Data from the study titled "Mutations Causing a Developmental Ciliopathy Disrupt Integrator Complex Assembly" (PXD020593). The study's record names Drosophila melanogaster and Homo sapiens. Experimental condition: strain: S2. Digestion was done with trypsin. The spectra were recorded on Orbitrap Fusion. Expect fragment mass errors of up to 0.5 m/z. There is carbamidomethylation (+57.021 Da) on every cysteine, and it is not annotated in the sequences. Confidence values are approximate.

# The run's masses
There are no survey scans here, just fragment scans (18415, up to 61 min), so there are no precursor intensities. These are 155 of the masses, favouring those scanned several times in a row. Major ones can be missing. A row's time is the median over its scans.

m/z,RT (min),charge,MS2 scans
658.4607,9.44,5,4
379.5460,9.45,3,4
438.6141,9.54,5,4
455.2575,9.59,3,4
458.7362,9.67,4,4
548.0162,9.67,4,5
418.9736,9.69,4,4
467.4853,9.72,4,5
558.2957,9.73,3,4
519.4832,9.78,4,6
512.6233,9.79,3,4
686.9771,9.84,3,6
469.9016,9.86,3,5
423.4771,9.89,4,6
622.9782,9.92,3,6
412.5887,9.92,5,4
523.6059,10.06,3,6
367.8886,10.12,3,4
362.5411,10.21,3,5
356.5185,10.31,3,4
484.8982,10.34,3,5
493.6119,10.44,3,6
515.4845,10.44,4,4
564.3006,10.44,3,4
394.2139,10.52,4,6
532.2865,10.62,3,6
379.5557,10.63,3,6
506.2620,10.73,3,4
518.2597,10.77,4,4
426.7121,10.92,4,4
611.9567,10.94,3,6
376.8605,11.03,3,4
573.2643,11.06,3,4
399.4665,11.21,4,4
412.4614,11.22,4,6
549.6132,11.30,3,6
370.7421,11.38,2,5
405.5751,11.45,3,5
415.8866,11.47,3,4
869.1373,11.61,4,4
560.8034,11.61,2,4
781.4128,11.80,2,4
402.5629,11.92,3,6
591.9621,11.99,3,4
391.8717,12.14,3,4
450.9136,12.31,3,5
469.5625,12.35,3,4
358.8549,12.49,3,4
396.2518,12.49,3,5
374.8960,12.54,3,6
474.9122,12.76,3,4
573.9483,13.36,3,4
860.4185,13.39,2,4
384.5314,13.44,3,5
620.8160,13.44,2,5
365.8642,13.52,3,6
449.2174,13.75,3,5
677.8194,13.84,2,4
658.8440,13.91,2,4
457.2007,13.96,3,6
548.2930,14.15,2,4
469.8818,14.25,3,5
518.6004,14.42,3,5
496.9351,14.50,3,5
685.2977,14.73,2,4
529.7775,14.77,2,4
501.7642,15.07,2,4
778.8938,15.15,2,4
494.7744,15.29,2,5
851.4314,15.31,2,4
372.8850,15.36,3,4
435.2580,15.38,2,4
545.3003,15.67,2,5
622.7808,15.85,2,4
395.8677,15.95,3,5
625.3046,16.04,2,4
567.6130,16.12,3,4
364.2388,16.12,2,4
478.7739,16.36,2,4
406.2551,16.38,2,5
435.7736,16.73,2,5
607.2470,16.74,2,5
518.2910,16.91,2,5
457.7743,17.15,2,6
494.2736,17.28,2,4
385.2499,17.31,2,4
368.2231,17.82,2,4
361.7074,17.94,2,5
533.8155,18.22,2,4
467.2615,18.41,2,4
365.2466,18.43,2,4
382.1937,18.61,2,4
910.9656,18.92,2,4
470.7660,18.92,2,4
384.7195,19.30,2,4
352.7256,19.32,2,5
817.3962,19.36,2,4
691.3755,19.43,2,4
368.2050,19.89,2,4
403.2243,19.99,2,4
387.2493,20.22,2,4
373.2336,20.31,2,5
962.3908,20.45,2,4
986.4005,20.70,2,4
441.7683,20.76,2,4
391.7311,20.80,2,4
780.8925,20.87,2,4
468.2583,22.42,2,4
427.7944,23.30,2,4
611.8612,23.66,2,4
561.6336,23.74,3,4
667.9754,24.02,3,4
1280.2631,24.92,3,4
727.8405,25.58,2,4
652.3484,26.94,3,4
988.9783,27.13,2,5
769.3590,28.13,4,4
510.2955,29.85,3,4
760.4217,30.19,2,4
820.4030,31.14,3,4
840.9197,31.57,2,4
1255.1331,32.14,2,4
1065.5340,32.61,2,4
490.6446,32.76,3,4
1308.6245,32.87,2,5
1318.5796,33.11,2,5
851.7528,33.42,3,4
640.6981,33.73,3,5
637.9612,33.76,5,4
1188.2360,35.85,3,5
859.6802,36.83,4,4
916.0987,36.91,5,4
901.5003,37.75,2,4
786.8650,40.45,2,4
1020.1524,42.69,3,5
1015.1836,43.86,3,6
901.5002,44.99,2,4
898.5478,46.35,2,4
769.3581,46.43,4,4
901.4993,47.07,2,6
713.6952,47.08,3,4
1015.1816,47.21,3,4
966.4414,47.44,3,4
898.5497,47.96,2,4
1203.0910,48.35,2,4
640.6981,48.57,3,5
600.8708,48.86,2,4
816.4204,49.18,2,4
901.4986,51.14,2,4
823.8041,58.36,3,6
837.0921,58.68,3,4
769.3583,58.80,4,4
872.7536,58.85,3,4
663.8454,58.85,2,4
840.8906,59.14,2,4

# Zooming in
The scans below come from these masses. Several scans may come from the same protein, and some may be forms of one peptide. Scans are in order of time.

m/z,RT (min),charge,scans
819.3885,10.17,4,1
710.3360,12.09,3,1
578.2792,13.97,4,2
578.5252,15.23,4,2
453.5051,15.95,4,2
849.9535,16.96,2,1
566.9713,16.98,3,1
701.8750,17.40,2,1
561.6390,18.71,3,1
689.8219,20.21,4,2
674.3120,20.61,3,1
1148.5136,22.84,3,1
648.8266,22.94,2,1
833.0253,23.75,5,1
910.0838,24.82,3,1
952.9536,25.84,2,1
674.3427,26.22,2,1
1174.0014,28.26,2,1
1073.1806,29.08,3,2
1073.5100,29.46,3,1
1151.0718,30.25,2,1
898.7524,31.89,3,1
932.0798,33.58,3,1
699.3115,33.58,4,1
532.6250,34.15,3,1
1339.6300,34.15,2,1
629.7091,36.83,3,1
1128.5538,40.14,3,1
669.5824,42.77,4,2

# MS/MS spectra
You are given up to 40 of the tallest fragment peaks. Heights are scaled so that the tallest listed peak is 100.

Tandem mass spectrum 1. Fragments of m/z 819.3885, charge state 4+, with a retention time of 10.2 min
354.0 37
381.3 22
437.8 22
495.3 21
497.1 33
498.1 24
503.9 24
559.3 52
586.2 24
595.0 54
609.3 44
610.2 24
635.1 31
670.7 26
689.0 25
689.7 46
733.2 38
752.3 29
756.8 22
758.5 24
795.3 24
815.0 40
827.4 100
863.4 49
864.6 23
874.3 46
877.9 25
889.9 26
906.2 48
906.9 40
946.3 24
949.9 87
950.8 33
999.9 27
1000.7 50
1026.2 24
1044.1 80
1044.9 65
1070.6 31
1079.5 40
Peak annotations: b9(2+) (437.8), b10(2+) (495.3), y4 (497.1), b11(2+) (559.3), b12(2+) (595.0), b6 (609.3), b14(2+) or b7-NH3 (689.0), y14(2+) (689.7), y15(2+) (733.2), parent-H2O(4+) (815.0), y17(2+) (827.4), b9 (874.3), y19(2+) (906.2), y8 (946.3), y20(2+) (949.9), y21(2+) (1000.7), y22(2+) (1044.1), y23(2+) (1079.5)
Peptide matches: {"SPQKPAPPADQASTSSASTSGSGSGSSSM(+15.99)QPPKR": "fairly confident"}

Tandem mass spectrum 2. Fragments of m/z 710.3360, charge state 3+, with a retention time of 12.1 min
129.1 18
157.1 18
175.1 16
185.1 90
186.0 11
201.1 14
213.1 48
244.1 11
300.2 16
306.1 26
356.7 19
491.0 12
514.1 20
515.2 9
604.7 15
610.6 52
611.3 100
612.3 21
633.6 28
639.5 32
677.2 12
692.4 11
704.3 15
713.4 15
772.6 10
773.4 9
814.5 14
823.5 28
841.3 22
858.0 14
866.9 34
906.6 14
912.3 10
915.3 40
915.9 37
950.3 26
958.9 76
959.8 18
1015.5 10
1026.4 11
Peak annotations: y1-H2O (157.1), y1 (175.1), a2 (185.1), b2 (213.1), b3 (300.2), y5(2+) (306.1), y6(2+) (356.7), y9(2+) (514.1), y16(3+) (610.6), y5 (611.3), y5 isotope (612.3), y17(3+) (639.5), parent-H2O(3+) (704.3), y13(2+) (772.6), y14-H2O(2+) (814.5), y14(2+) (823.5), y7 or b8-H2O (841.3), y15-H2O(2+) (858.0), y15(2+) (866.9), y8 (912.3), y16(2+) (915.3), y17(2+) (958.9), y18(2+) (1015.5), y9 (1026.4)
Peptide matches: {"VLSPSTCNDENAETPPNKR": "confident"}

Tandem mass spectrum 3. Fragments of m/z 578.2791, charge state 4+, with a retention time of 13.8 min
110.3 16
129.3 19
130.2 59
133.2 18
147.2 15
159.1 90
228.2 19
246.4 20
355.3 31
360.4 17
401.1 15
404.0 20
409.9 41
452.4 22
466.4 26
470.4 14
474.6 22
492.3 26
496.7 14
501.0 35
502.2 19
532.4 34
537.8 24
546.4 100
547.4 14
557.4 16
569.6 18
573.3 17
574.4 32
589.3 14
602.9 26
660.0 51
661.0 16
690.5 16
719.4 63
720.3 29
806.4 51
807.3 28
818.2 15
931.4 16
Peak annotations: imm(H) (110.3), y1 (147.2), imm(W) (159.1), b2 (228.2), y3 (355.3), y7(2+) (360.4), y8(2+) (404.0), b7(2+) (409.9), b8(2+) (466.4), y4 (492.3), b9(2+) (546.4), b15(3+) (569.6), b10(2+) (602.9), b11(2+) (660.0), y12(2+) (690.5), y7 (719.4), y7 isotope (720.3), y8 (806.4), y8 isotope (807.3), b7 (818.2), b8 (931.4)
Peptide matches: {"LNHNHSDICINWSGGLHHAK": "confident"}

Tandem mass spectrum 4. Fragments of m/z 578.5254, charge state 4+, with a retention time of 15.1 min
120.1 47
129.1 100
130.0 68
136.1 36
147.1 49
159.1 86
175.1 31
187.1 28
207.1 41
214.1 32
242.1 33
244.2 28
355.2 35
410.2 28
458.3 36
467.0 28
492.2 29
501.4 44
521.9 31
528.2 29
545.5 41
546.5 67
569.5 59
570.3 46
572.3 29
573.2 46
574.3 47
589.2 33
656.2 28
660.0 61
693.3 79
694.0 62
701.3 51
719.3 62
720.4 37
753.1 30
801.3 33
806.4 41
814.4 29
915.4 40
Peak annotations: y1-H2O (129.1), y1 (147.1), imm(W) (159.1), y3 (355.2), b7(2+) (410.2), b8(2+) (467.0), y4 (492.2), parent-H2O(4+) (574.3), y7-H2O (701.3), y7 (719.3), y7 isotope (720.4), b12(2+) (753.1), y8 (806.4)
Peptide matches: {"LN(+0.98)HNHSDICINWSGGLHHAK": "tentative", "LNHN(+0.98)HSDICINWSGGLHHAK": "tentative"}

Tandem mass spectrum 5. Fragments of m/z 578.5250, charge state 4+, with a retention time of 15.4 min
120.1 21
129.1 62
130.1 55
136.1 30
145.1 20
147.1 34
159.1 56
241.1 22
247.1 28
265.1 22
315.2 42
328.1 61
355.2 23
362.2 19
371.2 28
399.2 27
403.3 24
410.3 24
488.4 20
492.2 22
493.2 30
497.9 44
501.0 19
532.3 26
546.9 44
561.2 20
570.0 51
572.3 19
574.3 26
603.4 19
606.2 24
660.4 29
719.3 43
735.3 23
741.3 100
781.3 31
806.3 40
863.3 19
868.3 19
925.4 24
Peak annotations: y1-H2O (129.1), y1 (147.1), imm(W) (159.1), y3 (355.2), b7(2+) (410.3), y4 (492.2), b9(2+) (546.9), b15(3+) (570.0), parent-H2O(4+) (574.3), b10(2+) (603.4), b11(2+) (660.4), y7 (719.3), y8 (806.3)
Peptide matches: {"LN(+0.98)HNHSDICINWSGGLHHAK": "tentative", "LNHN(+0.98)HSDICINWSGGLHHAK": "tentative"}

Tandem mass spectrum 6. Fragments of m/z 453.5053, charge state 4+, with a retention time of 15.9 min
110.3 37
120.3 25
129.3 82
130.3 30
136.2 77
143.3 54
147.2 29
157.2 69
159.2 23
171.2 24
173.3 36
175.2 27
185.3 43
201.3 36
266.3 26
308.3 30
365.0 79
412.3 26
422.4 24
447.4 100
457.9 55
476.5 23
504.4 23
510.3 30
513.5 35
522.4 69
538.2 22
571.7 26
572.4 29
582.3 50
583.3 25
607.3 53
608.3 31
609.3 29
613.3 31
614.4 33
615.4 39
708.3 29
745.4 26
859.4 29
Peak annotations: imm(H) (110.3), imm(Y) (136.2), y1 (147.2), a2 (157.2), b2 (185.3), b3-H2O (266.3), y3 (412.3), y12(3+) or b9(2+) (476.5), y13(3+) (510.3), b5 (522.4), y5 (582.3), y5 isotope (583.3), b11(2+) (615.4), y6 (745.4), y7 (859.4)
Peptide matches: {"LAVTHSLVMNYGLHKK": "confident"}

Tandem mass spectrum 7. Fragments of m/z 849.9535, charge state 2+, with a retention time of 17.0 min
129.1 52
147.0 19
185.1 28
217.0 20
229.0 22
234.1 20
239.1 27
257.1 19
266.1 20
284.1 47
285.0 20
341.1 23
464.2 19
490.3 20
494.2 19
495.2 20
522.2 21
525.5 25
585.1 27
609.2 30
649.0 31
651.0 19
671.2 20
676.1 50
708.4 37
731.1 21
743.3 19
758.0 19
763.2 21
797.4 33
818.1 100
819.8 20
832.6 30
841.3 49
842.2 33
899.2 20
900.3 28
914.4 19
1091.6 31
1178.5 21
Relative to scan 6, the neutral mass is about 112.10 Da lighter. The peaks in common include that scan's b2, b5 and y1.
Peak annotations: y1-H2O (129.1), y1 (147.0), b2 (185.1), b3-H2O or y2-H2O (266.1), y2 or b3 (284.1), a5 (494.2), b5 (522.2), b6 (609.2), y12(2+) or b13(2+) (708.4), y6 (731.1), y13(2+) (758.0), parent-H2O(2+) (841.3)
Peptide matches: {"LAVTHSLVM(+15.99)NYGLHK": "confident"}

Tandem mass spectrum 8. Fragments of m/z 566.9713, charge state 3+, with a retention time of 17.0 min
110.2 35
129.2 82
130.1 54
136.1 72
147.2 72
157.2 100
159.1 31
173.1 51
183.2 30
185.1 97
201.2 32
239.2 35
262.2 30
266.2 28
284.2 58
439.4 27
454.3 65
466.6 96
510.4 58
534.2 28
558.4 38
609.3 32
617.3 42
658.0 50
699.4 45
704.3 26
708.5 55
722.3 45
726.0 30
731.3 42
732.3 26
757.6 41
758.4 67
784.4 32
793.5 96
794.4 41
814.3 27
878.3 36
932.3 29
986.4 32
Same neutral mass as scan 7, in a different charge state and at about the same time. The peaks in common include that scan's b2, b6, y1, y6 and y13(2+).
Peak annotations: imm(H) (110.2), y1-H2O (129.2), imm(Y) (136.1), y1 (147.2), a2 (157.2), b2 (185.1), b3-H2O or y2-H2O (266.2), y2 or b3 (284.2), y4 (454.3), b6 (609.3), y5 (617.3), y11(2+) (658.0), b7-H2O (704.3), y12(2+) or b13(2+) (708.5), b7 (722.3), y6 (731.3), y6 isotope (732.3), y13(2+) (758.4), y14(2+) (793.5), y7 (878.3)
Peptide matches: {"LAVTHSLVM(+15.99)NYGLHK": "confident"}

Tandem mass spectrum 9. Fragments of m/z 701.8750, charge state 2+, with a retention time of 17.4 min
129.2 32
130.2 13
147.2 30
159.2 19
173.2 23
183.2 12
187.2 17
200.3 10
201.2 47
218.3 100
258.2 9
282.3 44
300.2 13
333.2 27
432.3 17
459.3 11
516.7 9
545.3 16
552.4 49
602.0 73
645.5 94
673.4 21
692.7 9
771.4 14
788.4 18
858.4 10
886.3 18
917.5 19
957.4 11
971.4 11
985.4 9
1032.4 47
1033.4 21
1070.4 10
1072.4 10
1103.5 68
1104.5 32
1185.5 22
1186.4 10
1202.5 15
Peak annotations: y1-H2O (129.2), y1 (147.2), a2 (173.2), b2-H2O (183.2), b2 (201.2), y2 (218.3), b3-H2O (282.3), b3 (300.2), y3 (333.2), y4 (432.3), y8(2+) (459.3), y9(2+) (516.7), y5 (545.3), y10(2+) (552.4), y11(2+) (602.0), y12(2+) (645.5), y6 (673.4), parent-H2O(2+) (692.7), y7-NH3 (771.4), y7 (788.4), b8 (858.4), y8 (917.5), b9 (971.4), y9 (1032.4), y9 isotope (1033.4), b10 (1070.4), y10 (1103.5), y10 isotope (1104.5), b11 (1185.5), b11 isotope (1186.4), y11 (1202.5)
Peptide matches: {"ISVADEDKLVDAK": "confident"}

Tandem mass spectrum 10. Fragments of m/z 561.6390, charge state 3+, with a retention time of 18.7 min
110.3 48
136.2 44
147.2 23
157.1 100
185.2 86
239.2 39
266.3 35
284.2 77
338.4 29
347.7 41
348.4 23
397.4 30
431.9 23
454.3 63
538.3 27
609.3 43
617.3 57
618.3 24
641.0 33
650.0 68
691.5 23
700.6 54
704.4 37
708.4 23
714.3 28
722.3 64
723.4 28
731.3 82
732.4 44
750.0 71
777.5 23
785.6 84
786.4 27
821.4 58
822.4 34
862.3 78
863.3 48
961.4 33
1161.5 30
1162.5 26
Against scan 8, the neutral mass is about 16.00 Da lighter. The peaks in common include scan 8's b2, b6, b7, y1, y4, y5 and y6. Moved by the same mass, divided by the ion's charge: that scan's y7 to 862.3, y11(2+) to 650.0, y13(2+) to 750.0, y14(2+) to 785.6.
Peak annotations: imm(H) (110.3), imm(Y) (136.2), y1 (147.2), a2 (157.1), b2 (185.2), y2-H2O or b3-H2O (266.3), y2 or b3 (284.2), y3 (397.4), y7(2+) (431.9), y4 (454.3), y9(2+) (538.3), b6 (609.3), y5 (617.3), y5 isotope (618.3), y11(2+) (650.0), b13-H2O(2+) or y12-H2O(2+) (691.5), y12(2+) or b13(2+) (700.6), y6-NH3 (714.3), b7 (722.3), b7 isotope (723.4), y6 (731.3), y6 isotope (732.4), y13(2+) (750.0), y14(2+) (785.6), b8 (821.4), b8 isotope (822.4), y7 (862.3), y7 isotope (863.3), y8 (961.4), y10 (1161.5), y10 isotope (1162.5)
Peptide matches: {"LAVTHSLVMNYGLHK": "confident"}

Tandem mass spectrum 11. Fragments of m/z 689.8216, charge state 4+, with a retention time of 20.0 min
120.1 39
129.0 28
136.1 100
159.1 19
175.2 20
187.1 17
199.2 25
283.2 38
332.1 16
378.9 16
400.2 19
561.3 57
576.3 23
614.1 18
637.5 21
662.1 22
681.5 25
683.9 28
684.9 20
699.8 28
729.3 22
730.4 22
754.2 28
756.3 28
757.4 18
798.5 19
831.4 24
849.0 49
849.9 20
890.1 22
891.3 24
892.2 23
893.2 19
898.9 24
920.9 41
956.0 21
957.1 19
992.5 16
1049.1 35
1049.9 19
Peak annotations: imm(F) (120.1), imm(Y) (136.1), a2 (159.1), y1 (175.2), b2 (187.1), b3-H2O (332.1), y6(2+) (378.9), y3 (400.2), y19(3+) (699.8), y20(3+) (754.2), y6 (756.3), y15(2+) (849.0), y16(2+) (898.9), y17(2+) (956.0), y19(2+) (1049.1)
Peptide matches: {"VSYFYN(+0.98)ADVGNFHYGAGHPMKPQR": "tentative", "VSYFYNADVGN(+0.98)FHYGAGHPMKPQR": "doubtful"}

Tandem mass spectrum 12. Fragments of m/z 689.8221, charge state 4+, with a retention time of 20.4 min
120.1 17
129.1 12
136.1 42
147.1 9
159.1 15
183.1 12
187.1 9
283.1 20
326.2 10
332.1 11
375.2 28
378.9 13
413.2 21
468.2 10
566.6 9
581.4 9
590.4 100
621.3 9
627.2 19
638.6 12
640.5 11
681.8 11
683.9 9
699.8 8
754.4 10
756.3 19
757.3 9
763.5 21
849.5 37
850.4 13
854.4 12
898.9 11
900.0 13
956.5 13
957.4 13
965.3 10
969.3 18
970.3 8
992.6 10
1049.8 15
Peak annotations: imm(F) (120.1), imm(Y) (136.1), a2 (159.1), b2 (187.1), b3-H2O (332.1), y6(2+) (378.9), y11(2+) (621.3), y6 or b6-H2O (756.3), y13(2+) (763.5), y15(2+) (849.5), y16(2+) (898.9), y17(2+) (956.5), b19(2+) (1049.8)
Peptide matches: {"VSYFYNADVGN(+0.98)FHYGAGHPMKPQR": "fairly confident"}

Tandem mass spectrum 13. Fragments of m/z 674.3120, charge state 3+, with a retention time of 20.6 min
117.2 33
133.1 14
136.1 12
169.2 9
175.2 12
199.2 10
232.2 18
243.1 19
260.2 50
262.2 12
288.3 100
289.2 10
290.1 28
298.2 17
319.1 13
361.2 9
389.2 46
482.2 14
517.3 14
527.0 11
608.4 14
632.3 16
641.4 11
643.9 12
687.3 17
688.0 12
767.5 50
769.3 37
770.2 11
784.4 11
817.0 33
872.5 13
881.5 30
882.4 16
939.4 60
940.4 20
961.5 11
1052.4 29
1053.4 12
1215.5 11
Peak annotations: imm(Y) (136.1), y1 (175.2), a2 (232.2), b2 (260.2), y2 (288.3), a3 (361.2), b3 (389.2), y4 (517.3), y9(2+) (527.0), y10(2+) (608.4), y5 (632.3), y16(3+) (641.4), y11(2+) (643.9), y12(2+) (687.3), y13(2+) (767.5), y6 (769.3), y6 isotope (770.2), y14(2+) (817.0), y15-H2O(2+) (872.5), y15(2+) (881.5), y8 (939.4), y8 isotope (940.4), y16(2+) (961.5), y9 (1052.4), y9 isotope (1053.4), y10 (1215.5)
Peptide matches: {"VCEVCSAYLGIHDNDIR": "confident"}

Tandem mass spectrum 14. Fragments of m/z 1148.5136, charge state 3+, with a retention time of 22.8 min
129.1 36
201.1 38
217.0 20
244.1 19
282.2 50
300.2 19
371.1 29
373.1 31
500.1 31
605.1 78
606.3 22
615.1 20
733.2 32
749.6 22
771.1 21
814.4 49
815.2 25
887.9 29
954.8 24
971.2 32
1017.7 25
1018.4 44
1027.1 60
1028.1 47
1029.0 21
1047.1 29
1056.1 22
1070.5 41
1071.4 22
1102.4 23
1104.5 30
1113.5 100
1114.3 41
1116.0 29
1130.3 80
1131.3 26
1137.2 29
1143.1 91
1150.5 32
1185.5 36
Relative to scan 9, the neutral mass is about 2040.78 Da heavier. Shared peaks include that scan's b2, b3, b10 and b11.
Peak annotations: b2 (201.1), y2-H2O (217.0), b3 (300.2), b4 (371.1), y6 (605.1), y6 isotope (606.3), b6 (615.1), y7 (733.2), b15(2+) (814.4), b16(2+) (887.9), b27(3+) or b18-H2O(2+) (1017.7), b18(2+) (1027.1), b28(3+) or b19-NH3(2+) (1047.1), b10 (1070.5), b10 isotope (1071.4), y20(2+) (1130.3), b11 (1185.5)
Peptide matches: {"ISVADEDKLVDAKNEFYDGDQDQDKPDSAES": "fairly confident"}

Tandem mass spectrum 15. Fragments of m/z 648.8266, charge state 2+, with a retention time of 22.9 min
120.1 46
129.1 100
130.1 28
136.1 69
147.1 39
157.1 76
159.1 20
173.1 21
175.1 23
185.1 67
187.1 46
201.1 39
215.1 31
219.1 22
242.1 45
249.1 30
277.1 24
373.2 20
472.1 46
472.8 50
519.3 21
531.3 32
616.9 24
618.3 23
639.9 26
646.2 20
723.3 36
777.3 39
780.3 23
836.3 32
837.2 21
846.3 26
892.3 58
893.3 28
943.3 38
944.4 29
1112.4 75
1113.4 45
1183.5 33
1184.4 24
Peak annotations: y1-H2O (129.1), imm(Y) (136.1), y1 (147.1), a2 (157.1), b2 (185.1), b3 or y2-H2O (242.1), y3 (373.2), y9-H2O(2+) (519.3), y5 (531.3), parent-H2O(2+) (639.9), y6 (646.2), y7 (777.3), y8 (892.3), y8 isotope (893.3), y10 (1112.4), y10 isotope (1113.4), y11 (1183.5), y11 isotope (1184.4)
Peptide matches: {"IAGYDMDGTIIK": "confident"}

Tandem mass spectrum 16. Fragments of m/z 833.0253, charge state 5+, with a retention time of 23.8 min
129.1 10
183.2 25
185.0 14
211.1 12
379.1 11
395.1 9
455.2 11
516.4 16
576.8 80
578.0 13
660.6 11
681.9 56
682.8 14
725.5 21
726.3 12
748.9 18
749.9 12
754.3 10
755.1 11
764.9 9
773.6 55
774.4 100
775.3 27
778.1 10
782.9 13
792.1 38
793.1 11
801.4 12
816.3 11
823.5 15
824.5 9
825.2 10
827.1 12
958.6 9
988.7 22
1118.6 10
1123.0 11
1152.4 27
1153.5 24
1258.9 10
Peak annotations: a2 (183.2), b2 (211.1), y12(2+) (576.8), b12(2+) (660.6), y14(2+) (681.9), y15(2+) (725.5), y16(2+) (773.6), y8 (774.4), y8 isotope (775.3), b21(3+) (792.1), y17(2+) (823.5), b17(2+) (958.6), b20(2+) (1123.0), y12 (1152.4), y12 isotope (1153.5), b23(2+) (1258.9)
Peptide matches: {"LPSLQRPQDLTALEESHSQNEAAVPSPLPSGHPASGSSLR": "fairly confident"}

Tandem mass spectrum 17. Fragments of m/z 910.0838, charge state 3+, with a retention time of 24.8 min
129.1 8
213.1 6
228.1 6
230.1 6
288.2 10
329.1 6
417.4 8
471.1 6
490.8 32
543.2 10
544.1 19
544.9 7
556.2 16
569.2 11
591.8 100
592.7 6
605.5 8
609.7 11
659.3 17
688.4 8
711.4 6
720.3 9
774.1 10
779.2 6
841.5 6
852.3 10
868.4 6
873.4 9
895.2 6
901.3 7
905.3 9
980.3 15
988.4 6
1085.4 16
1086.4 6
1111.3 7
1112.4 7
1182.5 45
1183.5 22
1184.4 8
Peak annotations: y2 (288.2), y9(2+) (543.2), y10(2+) (591.8), b10(2+) (609.7), y5 (659.3), b13(2+) (774.1), y7 (873.4), y8 (988.4), y9 (1085.4), y9 isotope (1086.4), y10 (1182.5), y10 isotope (1183.5)
Peptide matches: {"M(+15.99)CQHSPSVQM(+15.99)VQTPPDVDLEELR": "fairly confident"}

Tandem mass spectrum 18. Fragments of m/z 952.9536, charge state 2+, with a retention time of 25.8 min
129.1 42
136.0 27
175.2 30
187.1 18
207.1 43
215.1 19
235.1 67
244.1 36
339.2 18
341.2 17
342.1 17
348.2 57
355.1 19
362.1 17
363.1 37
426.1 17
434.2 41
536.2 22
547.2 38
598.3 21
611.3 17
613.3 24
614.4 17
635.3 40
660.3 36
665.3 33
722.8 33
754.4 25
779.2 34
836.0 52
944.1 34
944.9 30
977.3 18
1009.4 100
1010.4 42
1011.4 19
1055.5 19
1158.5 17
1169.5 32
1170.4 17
Peak annotations: y1 (175.2), a2 (207.1), b2 (235.1), b3 (348.2), y3 (363.1), y4 (434.2), y5 (547.2), y6 (660.3), y11(2+) (665.3), y12(2+) (722.8), y13(2+) (779.2), y14(2+) (836.0), parent-H2O(2+) (944.1), y9 (1009.4), y9 isotope (1010.4), y10 (1169.5), y10 isotope (1170.4)
Peptide matches: {"SFLLDCCPHDILASTR": "confident"}

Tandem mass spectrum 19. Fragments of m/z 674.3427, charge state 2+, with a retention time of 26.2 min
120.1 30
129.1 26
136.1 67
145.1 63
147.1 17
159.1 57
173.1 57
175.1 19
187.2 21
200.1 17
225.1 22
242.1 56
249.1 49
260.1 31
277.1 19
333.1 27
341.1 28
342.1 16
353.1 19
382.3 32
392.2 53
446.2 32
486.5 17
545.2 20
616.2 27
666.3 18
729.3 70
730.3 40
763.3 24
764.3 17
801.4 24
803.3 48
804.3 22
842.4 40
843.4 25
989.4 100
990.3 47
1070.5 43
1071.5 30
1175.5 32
Peak annotations: y1-H2O (129.1), a2 (145.1), y1 (147.1), imm(W) (159.1), b2 (173.1), b3-H2O (242.1), b3 (260.1), y3 (333.1), b4-H2O (341.1), y4 (446.2), b5 or y5 (545.2), parent-NH3(2+) (666.3), y7 or b7 (803.3), y8 (989.4), y8 isotope (990.3), y10 (1175.5)
Peptide matches: {"TASVWEEVIGEK": "confident"}

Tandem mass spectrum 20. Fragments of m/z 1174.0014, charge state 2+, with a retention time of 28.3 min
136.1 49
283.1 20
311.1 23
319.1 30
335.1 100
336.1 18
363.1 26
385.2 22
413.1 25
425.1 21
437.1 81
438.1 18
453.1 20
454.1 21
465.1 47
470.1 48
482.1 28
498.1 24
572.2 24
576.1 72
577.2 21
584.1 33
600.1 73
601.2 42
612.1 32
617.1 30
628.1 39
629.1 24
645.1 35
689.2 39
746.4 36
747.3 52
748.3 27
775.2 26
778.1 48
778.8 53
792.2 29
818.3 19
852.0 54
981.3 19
Peak annotations: y3 (319.1), b3 (335.1), a4 (470.1), b4 (498.1), y6 (576.1), y6 isotope (577.2), b5-NH3 (628.1), b5 (645.1), y7 (689.2), b6-NH3 (775.2), y15(2+) (778.1), b6 (792.2), y8 (818.3), y16(2+) (852.0), y9 (981.3)
Peptide matches: {"YGNYFFPGTGDM(+15.99)YEIGAESGR": "fairly confident"}

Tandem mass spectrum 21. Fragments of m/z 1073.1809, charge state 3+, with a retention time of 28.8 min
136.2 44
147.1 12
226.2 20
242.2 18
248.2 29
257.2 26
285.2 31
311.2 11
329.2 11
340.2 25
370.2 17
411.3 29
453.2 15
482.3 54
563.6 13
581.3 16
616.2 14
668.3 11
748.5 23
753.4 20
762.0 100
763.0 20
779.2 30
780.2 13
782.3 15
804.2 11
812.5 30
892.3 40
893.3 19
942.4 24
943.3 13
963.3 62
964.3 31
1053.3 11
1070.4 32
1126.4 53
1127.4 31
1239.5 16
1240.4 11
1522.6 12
Peak annotations: imm(Y) (136.2), y1 (147.1), y2 (248.2), a2 (257.2), b2 (285.2), y3 (411.3), y4 (482.3), b9(2+) (563.6), y5 (581.3), b5 (616.2), y6 (668.3), b12(2+) (748.5), y13(2+) (762.0), b6 (779.2), b6 isotope (780.2), y7 (782.3), y14(2+) (812.5), b7 (892.3), b7 isotope (893.3), y8 (942.4), y8 isotope (943.3), b8 (963.3), b8 isotope (964.3), y9-NH3 (1053.3), y9 (1070.4), b9 (1126.4), b9 isotope (1127.4), b10 (1239.5), b10 isotope (1240.4), y13 (1522.6)
Peptide matches: {"FHSDEYIAYLQQVTPQNIQCNSVAYTK": "confident"}

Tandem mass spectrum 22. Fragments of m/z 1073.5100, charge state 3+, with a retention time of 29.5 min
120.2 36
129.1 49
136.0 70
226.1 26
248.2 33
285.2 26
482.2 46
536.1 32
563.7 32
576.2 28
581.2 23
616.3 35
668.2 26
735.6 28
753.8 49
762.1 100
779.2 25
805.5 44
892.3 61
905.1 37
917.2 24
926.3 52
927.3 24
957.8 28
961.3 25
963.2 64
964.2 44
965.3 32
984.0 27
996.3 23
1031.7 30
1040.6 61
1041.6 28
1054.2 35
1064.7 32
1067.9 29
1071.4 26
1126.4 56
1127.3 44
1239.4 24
Relative to scan 21, the neutral mass is about 0.99 Da heavier. Shared peaks include that scan's b9, b9(2+), b10, y2, y4, y5, y6 and y13(2+).
Peak annotations: imm(F) (120.2), y1-H2O (129.1), imm(Y) (136.0), y2 (248.2), b2 (285.2), y4 (482.2), y9(2+) (536.1), b9(2+) (563.7), y5 (581.2), b5 (616.3), y6 (668.2), y13(2+) (762.1), b6 (779.2), b7 (892.3), y16(2+) (926.3), b16(2+) (961.3), b8 (963.2), b8 isotope (964.2), y9 (1071.4), b9 (1126.4), b9 isotope (1127.3), b10 (1239.4)
Peptide matches: {"FHSDEYIAYLQQVTPQNIQCN(+0.98)SVAYTK": "leaning", "FHSDEYIAYLQQVTPQNIQ(+0.98)CNSVAYTK": "doubtful"}

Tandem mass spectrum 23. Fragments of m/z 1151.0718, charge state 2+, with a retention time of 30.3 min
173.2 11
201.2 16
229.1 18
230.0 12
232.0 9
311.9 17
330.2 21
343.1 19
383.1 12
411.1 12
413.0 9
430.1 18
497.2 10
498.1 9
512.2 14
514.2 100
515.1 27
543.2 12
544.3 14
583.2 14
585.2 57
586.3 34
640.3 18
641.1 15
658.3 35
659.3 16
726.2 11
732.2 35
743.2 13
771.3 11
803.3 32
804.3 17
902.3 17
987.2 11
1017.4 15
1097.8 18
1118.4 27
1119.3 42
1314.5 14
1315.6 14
Peak annotations: a2 (201.2), b2 (229.1), y2 (232.0), b3-H2O (311.9), b3 (330.2), b4-H2O (411.1), y5-NH3 (497.2), y5 (514.2), b5 (543.2), y6 (585.2), b6-H2O (640.3), b6 (658.3), b6 isotope (659.3), y7 (732.2), a7 (743.2), b7 (771.3), y8 (803.3), y8 isotope (804.3), y9 (902.3), b9 (987.2), y10 (1017.4), y11 (1118.4), y13 (1314.5), y13 isotope (1315.6)
Peptide matches: {"IDTVNDITDPVTDVAFAPNAGR": "confident"}

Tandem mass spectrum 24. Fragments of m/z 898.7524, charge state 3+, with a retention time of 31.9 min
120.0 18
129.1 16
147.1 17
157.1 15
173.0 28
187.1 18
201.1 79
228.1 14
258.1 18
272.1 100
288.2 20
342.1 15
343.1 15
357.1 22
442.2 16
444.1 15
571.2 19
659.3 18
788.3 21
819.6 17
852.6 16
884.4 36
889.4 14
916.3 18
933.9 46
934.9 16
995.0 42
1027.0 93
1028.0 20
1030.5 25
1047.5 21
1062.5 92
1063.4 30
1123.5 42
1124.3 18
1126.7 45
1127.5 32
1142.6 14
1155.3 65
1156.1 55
Peak annotations: y1-H2O (157.1), a2 (173.0), b2 (201.1), b3 (272.1), y2 (288.2), b5 (442.2), b6 (571.2), y5 (659.3), y6 (788.3), y14(2+) (884.4), y7 (916.3), y15(2+) (933.9), y17(2+) (1027.0), y8-NH3 (1030.5), y8 (1047.5), y18(2+) (1062.5), y9-H2O (1142.6), y20(2+) (1155.3)
Peptide matches: {"AEALGEAGEVEDSM(+15.99)ELMKEIEELR": "fairly confident", "AEALGEAGEVEDSMELM(+15.99)KEIEELR": "doubtful"}

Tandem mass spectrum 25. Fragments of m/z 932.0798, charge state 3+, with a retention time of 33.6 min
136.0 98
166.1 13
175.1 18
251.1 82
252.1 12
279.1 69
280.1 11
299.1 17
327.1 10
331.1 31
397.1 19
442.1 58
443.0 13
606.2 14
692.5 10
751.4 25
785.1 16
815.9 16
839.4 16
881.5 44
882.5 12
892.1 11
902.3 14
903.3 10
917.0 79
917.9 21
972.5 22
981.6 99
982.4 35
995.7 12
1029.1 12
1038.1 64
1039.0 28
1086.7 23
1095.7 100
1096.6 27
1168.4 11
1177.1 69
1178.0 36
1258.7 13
Peak annotations: imm(Y) (136.0), y2(2+) (166.1), y1 (175.1), a2 (251.1), b2 (279.1), y2 (331.1), b3 (442.1), b3 isotope (443.0), y4 (606.2), y17(3+) (692.5), y12(2+) (751.4), y19(3+) (785.1), y13(2+) (815.9), y20(3+) (839.4), y14(2+) (881.5), y15(2+) (917.0), y16-H2O(2+) (972.5), y16(2+) (981.6), y17(2+) (1038.1), y18(2+) (1095.7), y19(2+) (1177.1), y20(2+) (1258.7)
Peptide matches: {"DYYYDIEAMEHLQAFIADCDRR": "confident"}

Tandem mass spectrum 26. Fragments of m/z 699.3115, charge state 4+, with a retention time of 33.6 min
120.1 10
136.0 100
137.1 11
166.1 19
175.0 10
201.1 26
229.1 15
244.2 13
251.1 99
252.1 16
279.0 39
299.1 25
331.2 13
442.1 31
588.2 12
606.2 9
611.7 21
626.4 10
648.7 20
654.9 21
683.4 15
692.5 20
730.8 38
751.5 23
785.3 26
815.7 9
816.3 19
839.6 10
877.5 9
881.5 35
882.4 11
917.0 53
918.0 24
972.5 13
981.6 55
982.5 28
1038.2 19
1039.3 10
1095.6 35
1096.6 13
Same neutral mass as scan 25, at another charge and at about the same time. Recurring here: that scan's y14(2+), y15(2+), y16(2+), y17(2+), y17(3+), y18(2+), y19(3+) and y20(3+).
Peak annotations: imm(F) (120.1), imm(Y) (136.0), y2(2+) (166.1), y1 (175.0), a2 (251.1), b2 (279.0), y2 (331.2), b3 (442.1), y4 (606.2), y15(3+) (611.7), y10(2+) (626.4), y16(3+) (654.9), y17(3+) (692.5), y18(3+) (730.8), y12(2+) (751.5), y19(3+) (785.3), y13(2+) or b6-NH3 (816.3), y20(3+) (839.6), y14(2+) (881.5), y15(2+) (917.0), y16-H2O(2+) (972.5), y16(2+) (981.6), y17(2+) (1038.2), y18(2+) (1095.6)
Peptide matches: {"DYYYDIEAMEHLQAFIADCDRR": "confident"}

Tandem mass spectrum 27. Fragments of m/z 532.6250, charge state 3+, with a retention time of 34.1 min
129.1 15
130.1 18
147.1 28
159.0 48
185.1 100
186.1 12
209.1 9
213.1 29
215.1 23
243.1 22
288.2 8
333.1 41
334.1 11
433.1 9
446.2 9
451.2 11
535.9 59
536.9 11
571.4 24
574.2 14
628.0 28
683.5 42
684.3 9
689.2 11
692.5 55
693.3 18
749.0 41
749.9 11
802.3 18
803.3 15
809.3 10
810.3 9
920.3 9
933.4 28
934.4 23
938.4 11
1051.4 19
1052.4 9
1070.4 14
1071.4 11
Peak annotations: y1-H2O (129.1), y1-NH3 (130.1), y1 (147.1), imm(W) (159.0), a2 (185.1), b2 (213.1), y2 (333.1), y3 (446.2), y8(2+) (535.9), y9(2+) (571.4), y4 (574.2), y10(2+) (628.0), y11-H2O(2+) (683.5), y5 (689.2), y11(2+) (692.5), y12(2+) (749.0), y6 (802.3), y7 (933.4), y8 (1070.4), y8 isotope (1071.4)
Peptide matches: {"VLELAHMLDQLWK": "confident"}

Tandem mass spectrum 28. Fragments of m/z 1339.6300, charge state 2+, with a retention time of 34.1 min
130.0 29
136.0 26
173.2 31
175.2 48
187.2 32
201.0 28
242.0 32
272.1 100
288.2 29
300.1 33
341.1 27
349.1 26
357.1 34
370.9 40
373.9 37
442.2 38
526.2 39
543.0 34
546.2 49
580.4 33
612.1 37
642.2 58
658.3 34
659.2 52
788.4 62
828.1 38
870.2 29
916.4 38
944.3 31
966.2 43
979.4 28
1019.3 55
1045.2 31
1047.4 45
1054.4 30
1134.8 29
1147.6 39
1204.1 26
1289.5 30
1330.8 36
Compared with scan 24, this peptide measures about 15.99 Da lighter. Recurring here: scan 24's b2, b3, b5, y2, y5, y6, y7 and y8. Shifted by that mass, divided by the ion's charge: scan 24's y17(2+) to 1019.3, y18(2+) to 1054.4, y20(2+) to 1147.6.
Peak annotations: a2 (173.2), y1 (175.2), b2 (201.0), b3 (272.1), y2 (288.2), b5 (442.2), y4 (546.2), b7 (642.2), y5 (659.2), y6 (788.4), b9 (828.1), y7 (916.4), y17(2+) (1019.3), y8 (1047.4), y18(2+) (1054.4), y20(2+) (1147.6), y21(2+) (1204.1), y10 (1289.5), parent-H2O(2+) (1330.8)
Peptide matches: {"AEALGEAGEVEDSMELMKEIEELR": "confident"}

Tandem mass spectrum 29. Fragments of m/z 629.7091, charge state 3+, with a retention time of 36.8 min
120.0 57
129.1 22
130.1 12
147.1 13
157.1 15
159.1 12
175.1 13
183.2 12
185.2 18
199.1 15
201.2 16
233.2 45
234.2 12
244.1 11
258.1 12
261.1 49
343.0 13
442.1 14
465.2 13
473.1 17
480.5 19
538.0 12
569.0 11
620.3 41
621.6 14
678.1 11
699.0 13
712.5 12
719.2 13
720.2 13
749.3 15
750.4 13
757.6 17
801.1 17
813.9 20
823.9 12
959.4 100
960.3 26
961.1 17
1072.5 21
Peak annotations: imm(F) (120.0), y1 (175.1), a2 (233.2), b2 (261.1), b8(2+) (465.2), b4 (473.1), y8(2+) (480.5), y5 (678.1), y12-H2O(2+) (699.0), b13(2+) (719.2), y6 (749.3), y13(2+) (757.6), y14(2+) (813.9), y8 (959.4), y8 isotope (960.3), y9 (1072.5)
Peptide matches: {"IFLVDNLLPIAIDKFR": "confident"}

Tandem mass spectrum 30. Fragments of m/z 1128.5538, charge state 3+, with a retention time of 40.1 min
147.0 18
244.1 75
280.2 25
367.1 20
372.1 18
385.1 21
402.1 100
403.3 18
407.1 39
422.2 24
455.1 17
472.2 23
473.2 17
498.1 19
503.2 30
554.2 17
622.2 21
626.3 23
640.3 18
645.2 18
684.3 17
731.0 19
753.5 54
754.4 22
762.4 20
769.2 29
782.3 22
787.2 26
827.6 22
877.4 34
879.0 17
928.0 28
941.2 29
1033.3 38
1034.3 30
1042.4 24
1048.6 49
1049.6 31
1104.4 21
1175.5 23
Peak annotations: y1 (147.0), y4-NH3 (385.1), y4 (402.1), y4 isotope (403.3), y5 (503.2), y7 (645.2), b6 (684.3), b13(2+) (762.4), b15(2+) (877.4), b16(2+) (928.0), y11 (1033.3), y11 isotope (1034.3), b18(2+) (1048.6), y12 (1104.4), y13 (1175.5)
Peptide matches: {"LPLSCLSWNTSTYMVTQLLAAGSDEAATPTGK": "fairly confident"}

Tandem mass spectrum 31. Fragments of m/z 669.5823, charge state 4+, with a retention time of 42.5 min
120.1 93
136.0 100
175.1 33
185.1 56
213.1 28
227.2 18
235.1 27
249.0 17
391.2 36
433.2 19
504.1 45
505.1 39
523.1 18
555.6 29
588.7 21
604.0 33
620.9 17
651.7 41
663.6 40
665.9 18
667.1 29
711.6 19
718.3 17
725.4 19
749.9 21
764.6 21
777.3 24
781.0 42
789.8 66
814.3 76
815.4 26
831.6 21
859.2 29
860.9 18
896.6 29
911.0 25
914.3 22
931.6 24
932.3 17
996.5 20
Peak annotations: imm(F) (120.1), imm(Y) (136.0), y1 (175.1), a2 (185.1), b2 (213.1), y3 (391.2), y4 (504.1), y5 (667.1), b13(2+) (718.3), y6 (814.3), y6 isotope (815.4), b15(2+) (831.6), b17(2+) or b8 (931.6)
Peptide matches: {"VLYIDIDVHHGDGVQEAFYLTDR": "confident"}

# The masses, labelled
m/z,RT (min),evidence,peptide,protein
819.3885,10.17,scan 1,SPQKPAPPADQASTSSASTSGSGSGSSSM(+15.99)QPPKR,Su(z)12
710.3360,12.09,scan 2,VLSPSTCNDENAETPPNKR,Su(z)12
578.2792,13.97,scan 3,LNHNHSDICINWSGGLHHAK,HDAC3
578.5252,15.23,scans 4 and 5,LN(+0.98)HNHSDICINWSGGLHHAK (site uncertain),HDAC3
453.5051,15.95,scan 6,LAVTHSLVMNYGLHKK,HDAC3
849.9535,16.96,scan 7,LAVTHSLVM(+15.99)NYGLHK,HDAC3
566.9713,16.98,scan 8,LAVTHSLVM(+15.99)NYGLHK,HDAC3
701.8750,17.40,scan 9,ISVADEDKLVDAK,HDAC3
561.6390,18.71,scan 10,LAVTHSLVMNYGLHK,HDAC3
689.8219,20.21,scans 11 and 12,VSYFYNADVGN(+0.98)FHYGAGHPMKPQR,HDAC3
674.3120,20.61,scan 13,VCEVCSAYLGIHDNDIR,Alsin2
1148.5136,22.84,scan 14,ISVADEDKLVDAKNEFYDGDQDQDKPDSAES,HDAC3
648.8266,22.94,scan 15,IAGYDMDGTIIK,PNKP
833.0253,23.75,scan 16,LPSLQRPQDLTALEESHSQNEAAVPSPLPSGHPASGSSLR,Atac3
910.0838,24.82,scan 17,M(+15.99)CQHSPSVQM(+15.99)VQTPPDVDLEELR,HDAC3
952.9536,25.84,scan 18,SFLLDCCPHDILASTR,Alsin2
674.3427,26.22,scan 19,TASVWEEVIGEK,Nup44A
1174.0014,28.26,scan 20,YGNYFFPGTGDM(+15.99)YEIGAESGR,HDAC3
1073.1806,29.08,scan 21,FHSDEYIAYLQQVTPQNIQCNSVAYTK,HDAC3
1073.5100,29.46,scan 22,FHSDEYIAYLQQVTPQNIQCN(+0.98)SVAYTK (site uncertain),HDAC3
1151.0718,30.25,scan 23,IDTVNDITDPVTDVAFAPNAGR,Nup44A
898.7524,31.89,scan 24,AEALGEAGEVEDSM(+15.99)ELMKEIEELR (site uncertain),Alsin2
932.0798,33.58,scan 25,DYYYDIEAMEHLQAFIADCDRR,Alsin2
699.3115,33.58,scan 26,DYYYDIEAMEHLQAFIADCDRR,Alsin2
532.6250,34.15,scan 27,VLELAHMLDQLWK,Cpsf100
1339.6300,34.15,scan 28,AEALGEAGEVEDSMELMKEIEELR,Alsin2
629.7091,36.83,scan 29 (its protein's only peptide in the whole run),IFLVDNLLPIAIDKFR,exo84-RA (rests on one peptide)
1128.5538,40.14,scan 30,LPLSCLSWNTSTYMVTQLLAAGSDEAATPTGK,Nup44A
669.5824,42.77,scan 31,VLYIDIDVHHGDGVQEAFYLTDR,HDAC3

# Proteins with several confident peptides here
- Scans 1 and 2: 2 peptides of Polycomb protein Su(z)12 (Su(z)12, Q9NJG9). These scans cover residues 231-249 and 687-720 of its 900 residues.
- Scans 3, 4, 5, 6, 7, 8, 9, 10, 11, 12, 14, 17, 20, 21, 22 and 31: 10 peptides of Histone deacetylase (HDAC3, Q9VNC2). These scans cover residues 6-45, 62-88, 123-142, 169-191, 200-220, 373-395 and 408-438 of its 438 residues.
- Scans 13, 18, 24, 25, 26 and 28: 4 peptides of Putative RNA-binding protein Alsin2 (Alsin2, Q9VVI1). These scans cover residues 43-58, 84-105, 145-168 and 194-210 of its 420 residues.
- Scans 19, 23 and 30: 3 peptides of Nucleoporin seh1 (Nup44A, Q7K2X8). These scans cover residues 82-93, 164-195 and 211-232 of its 354 residues.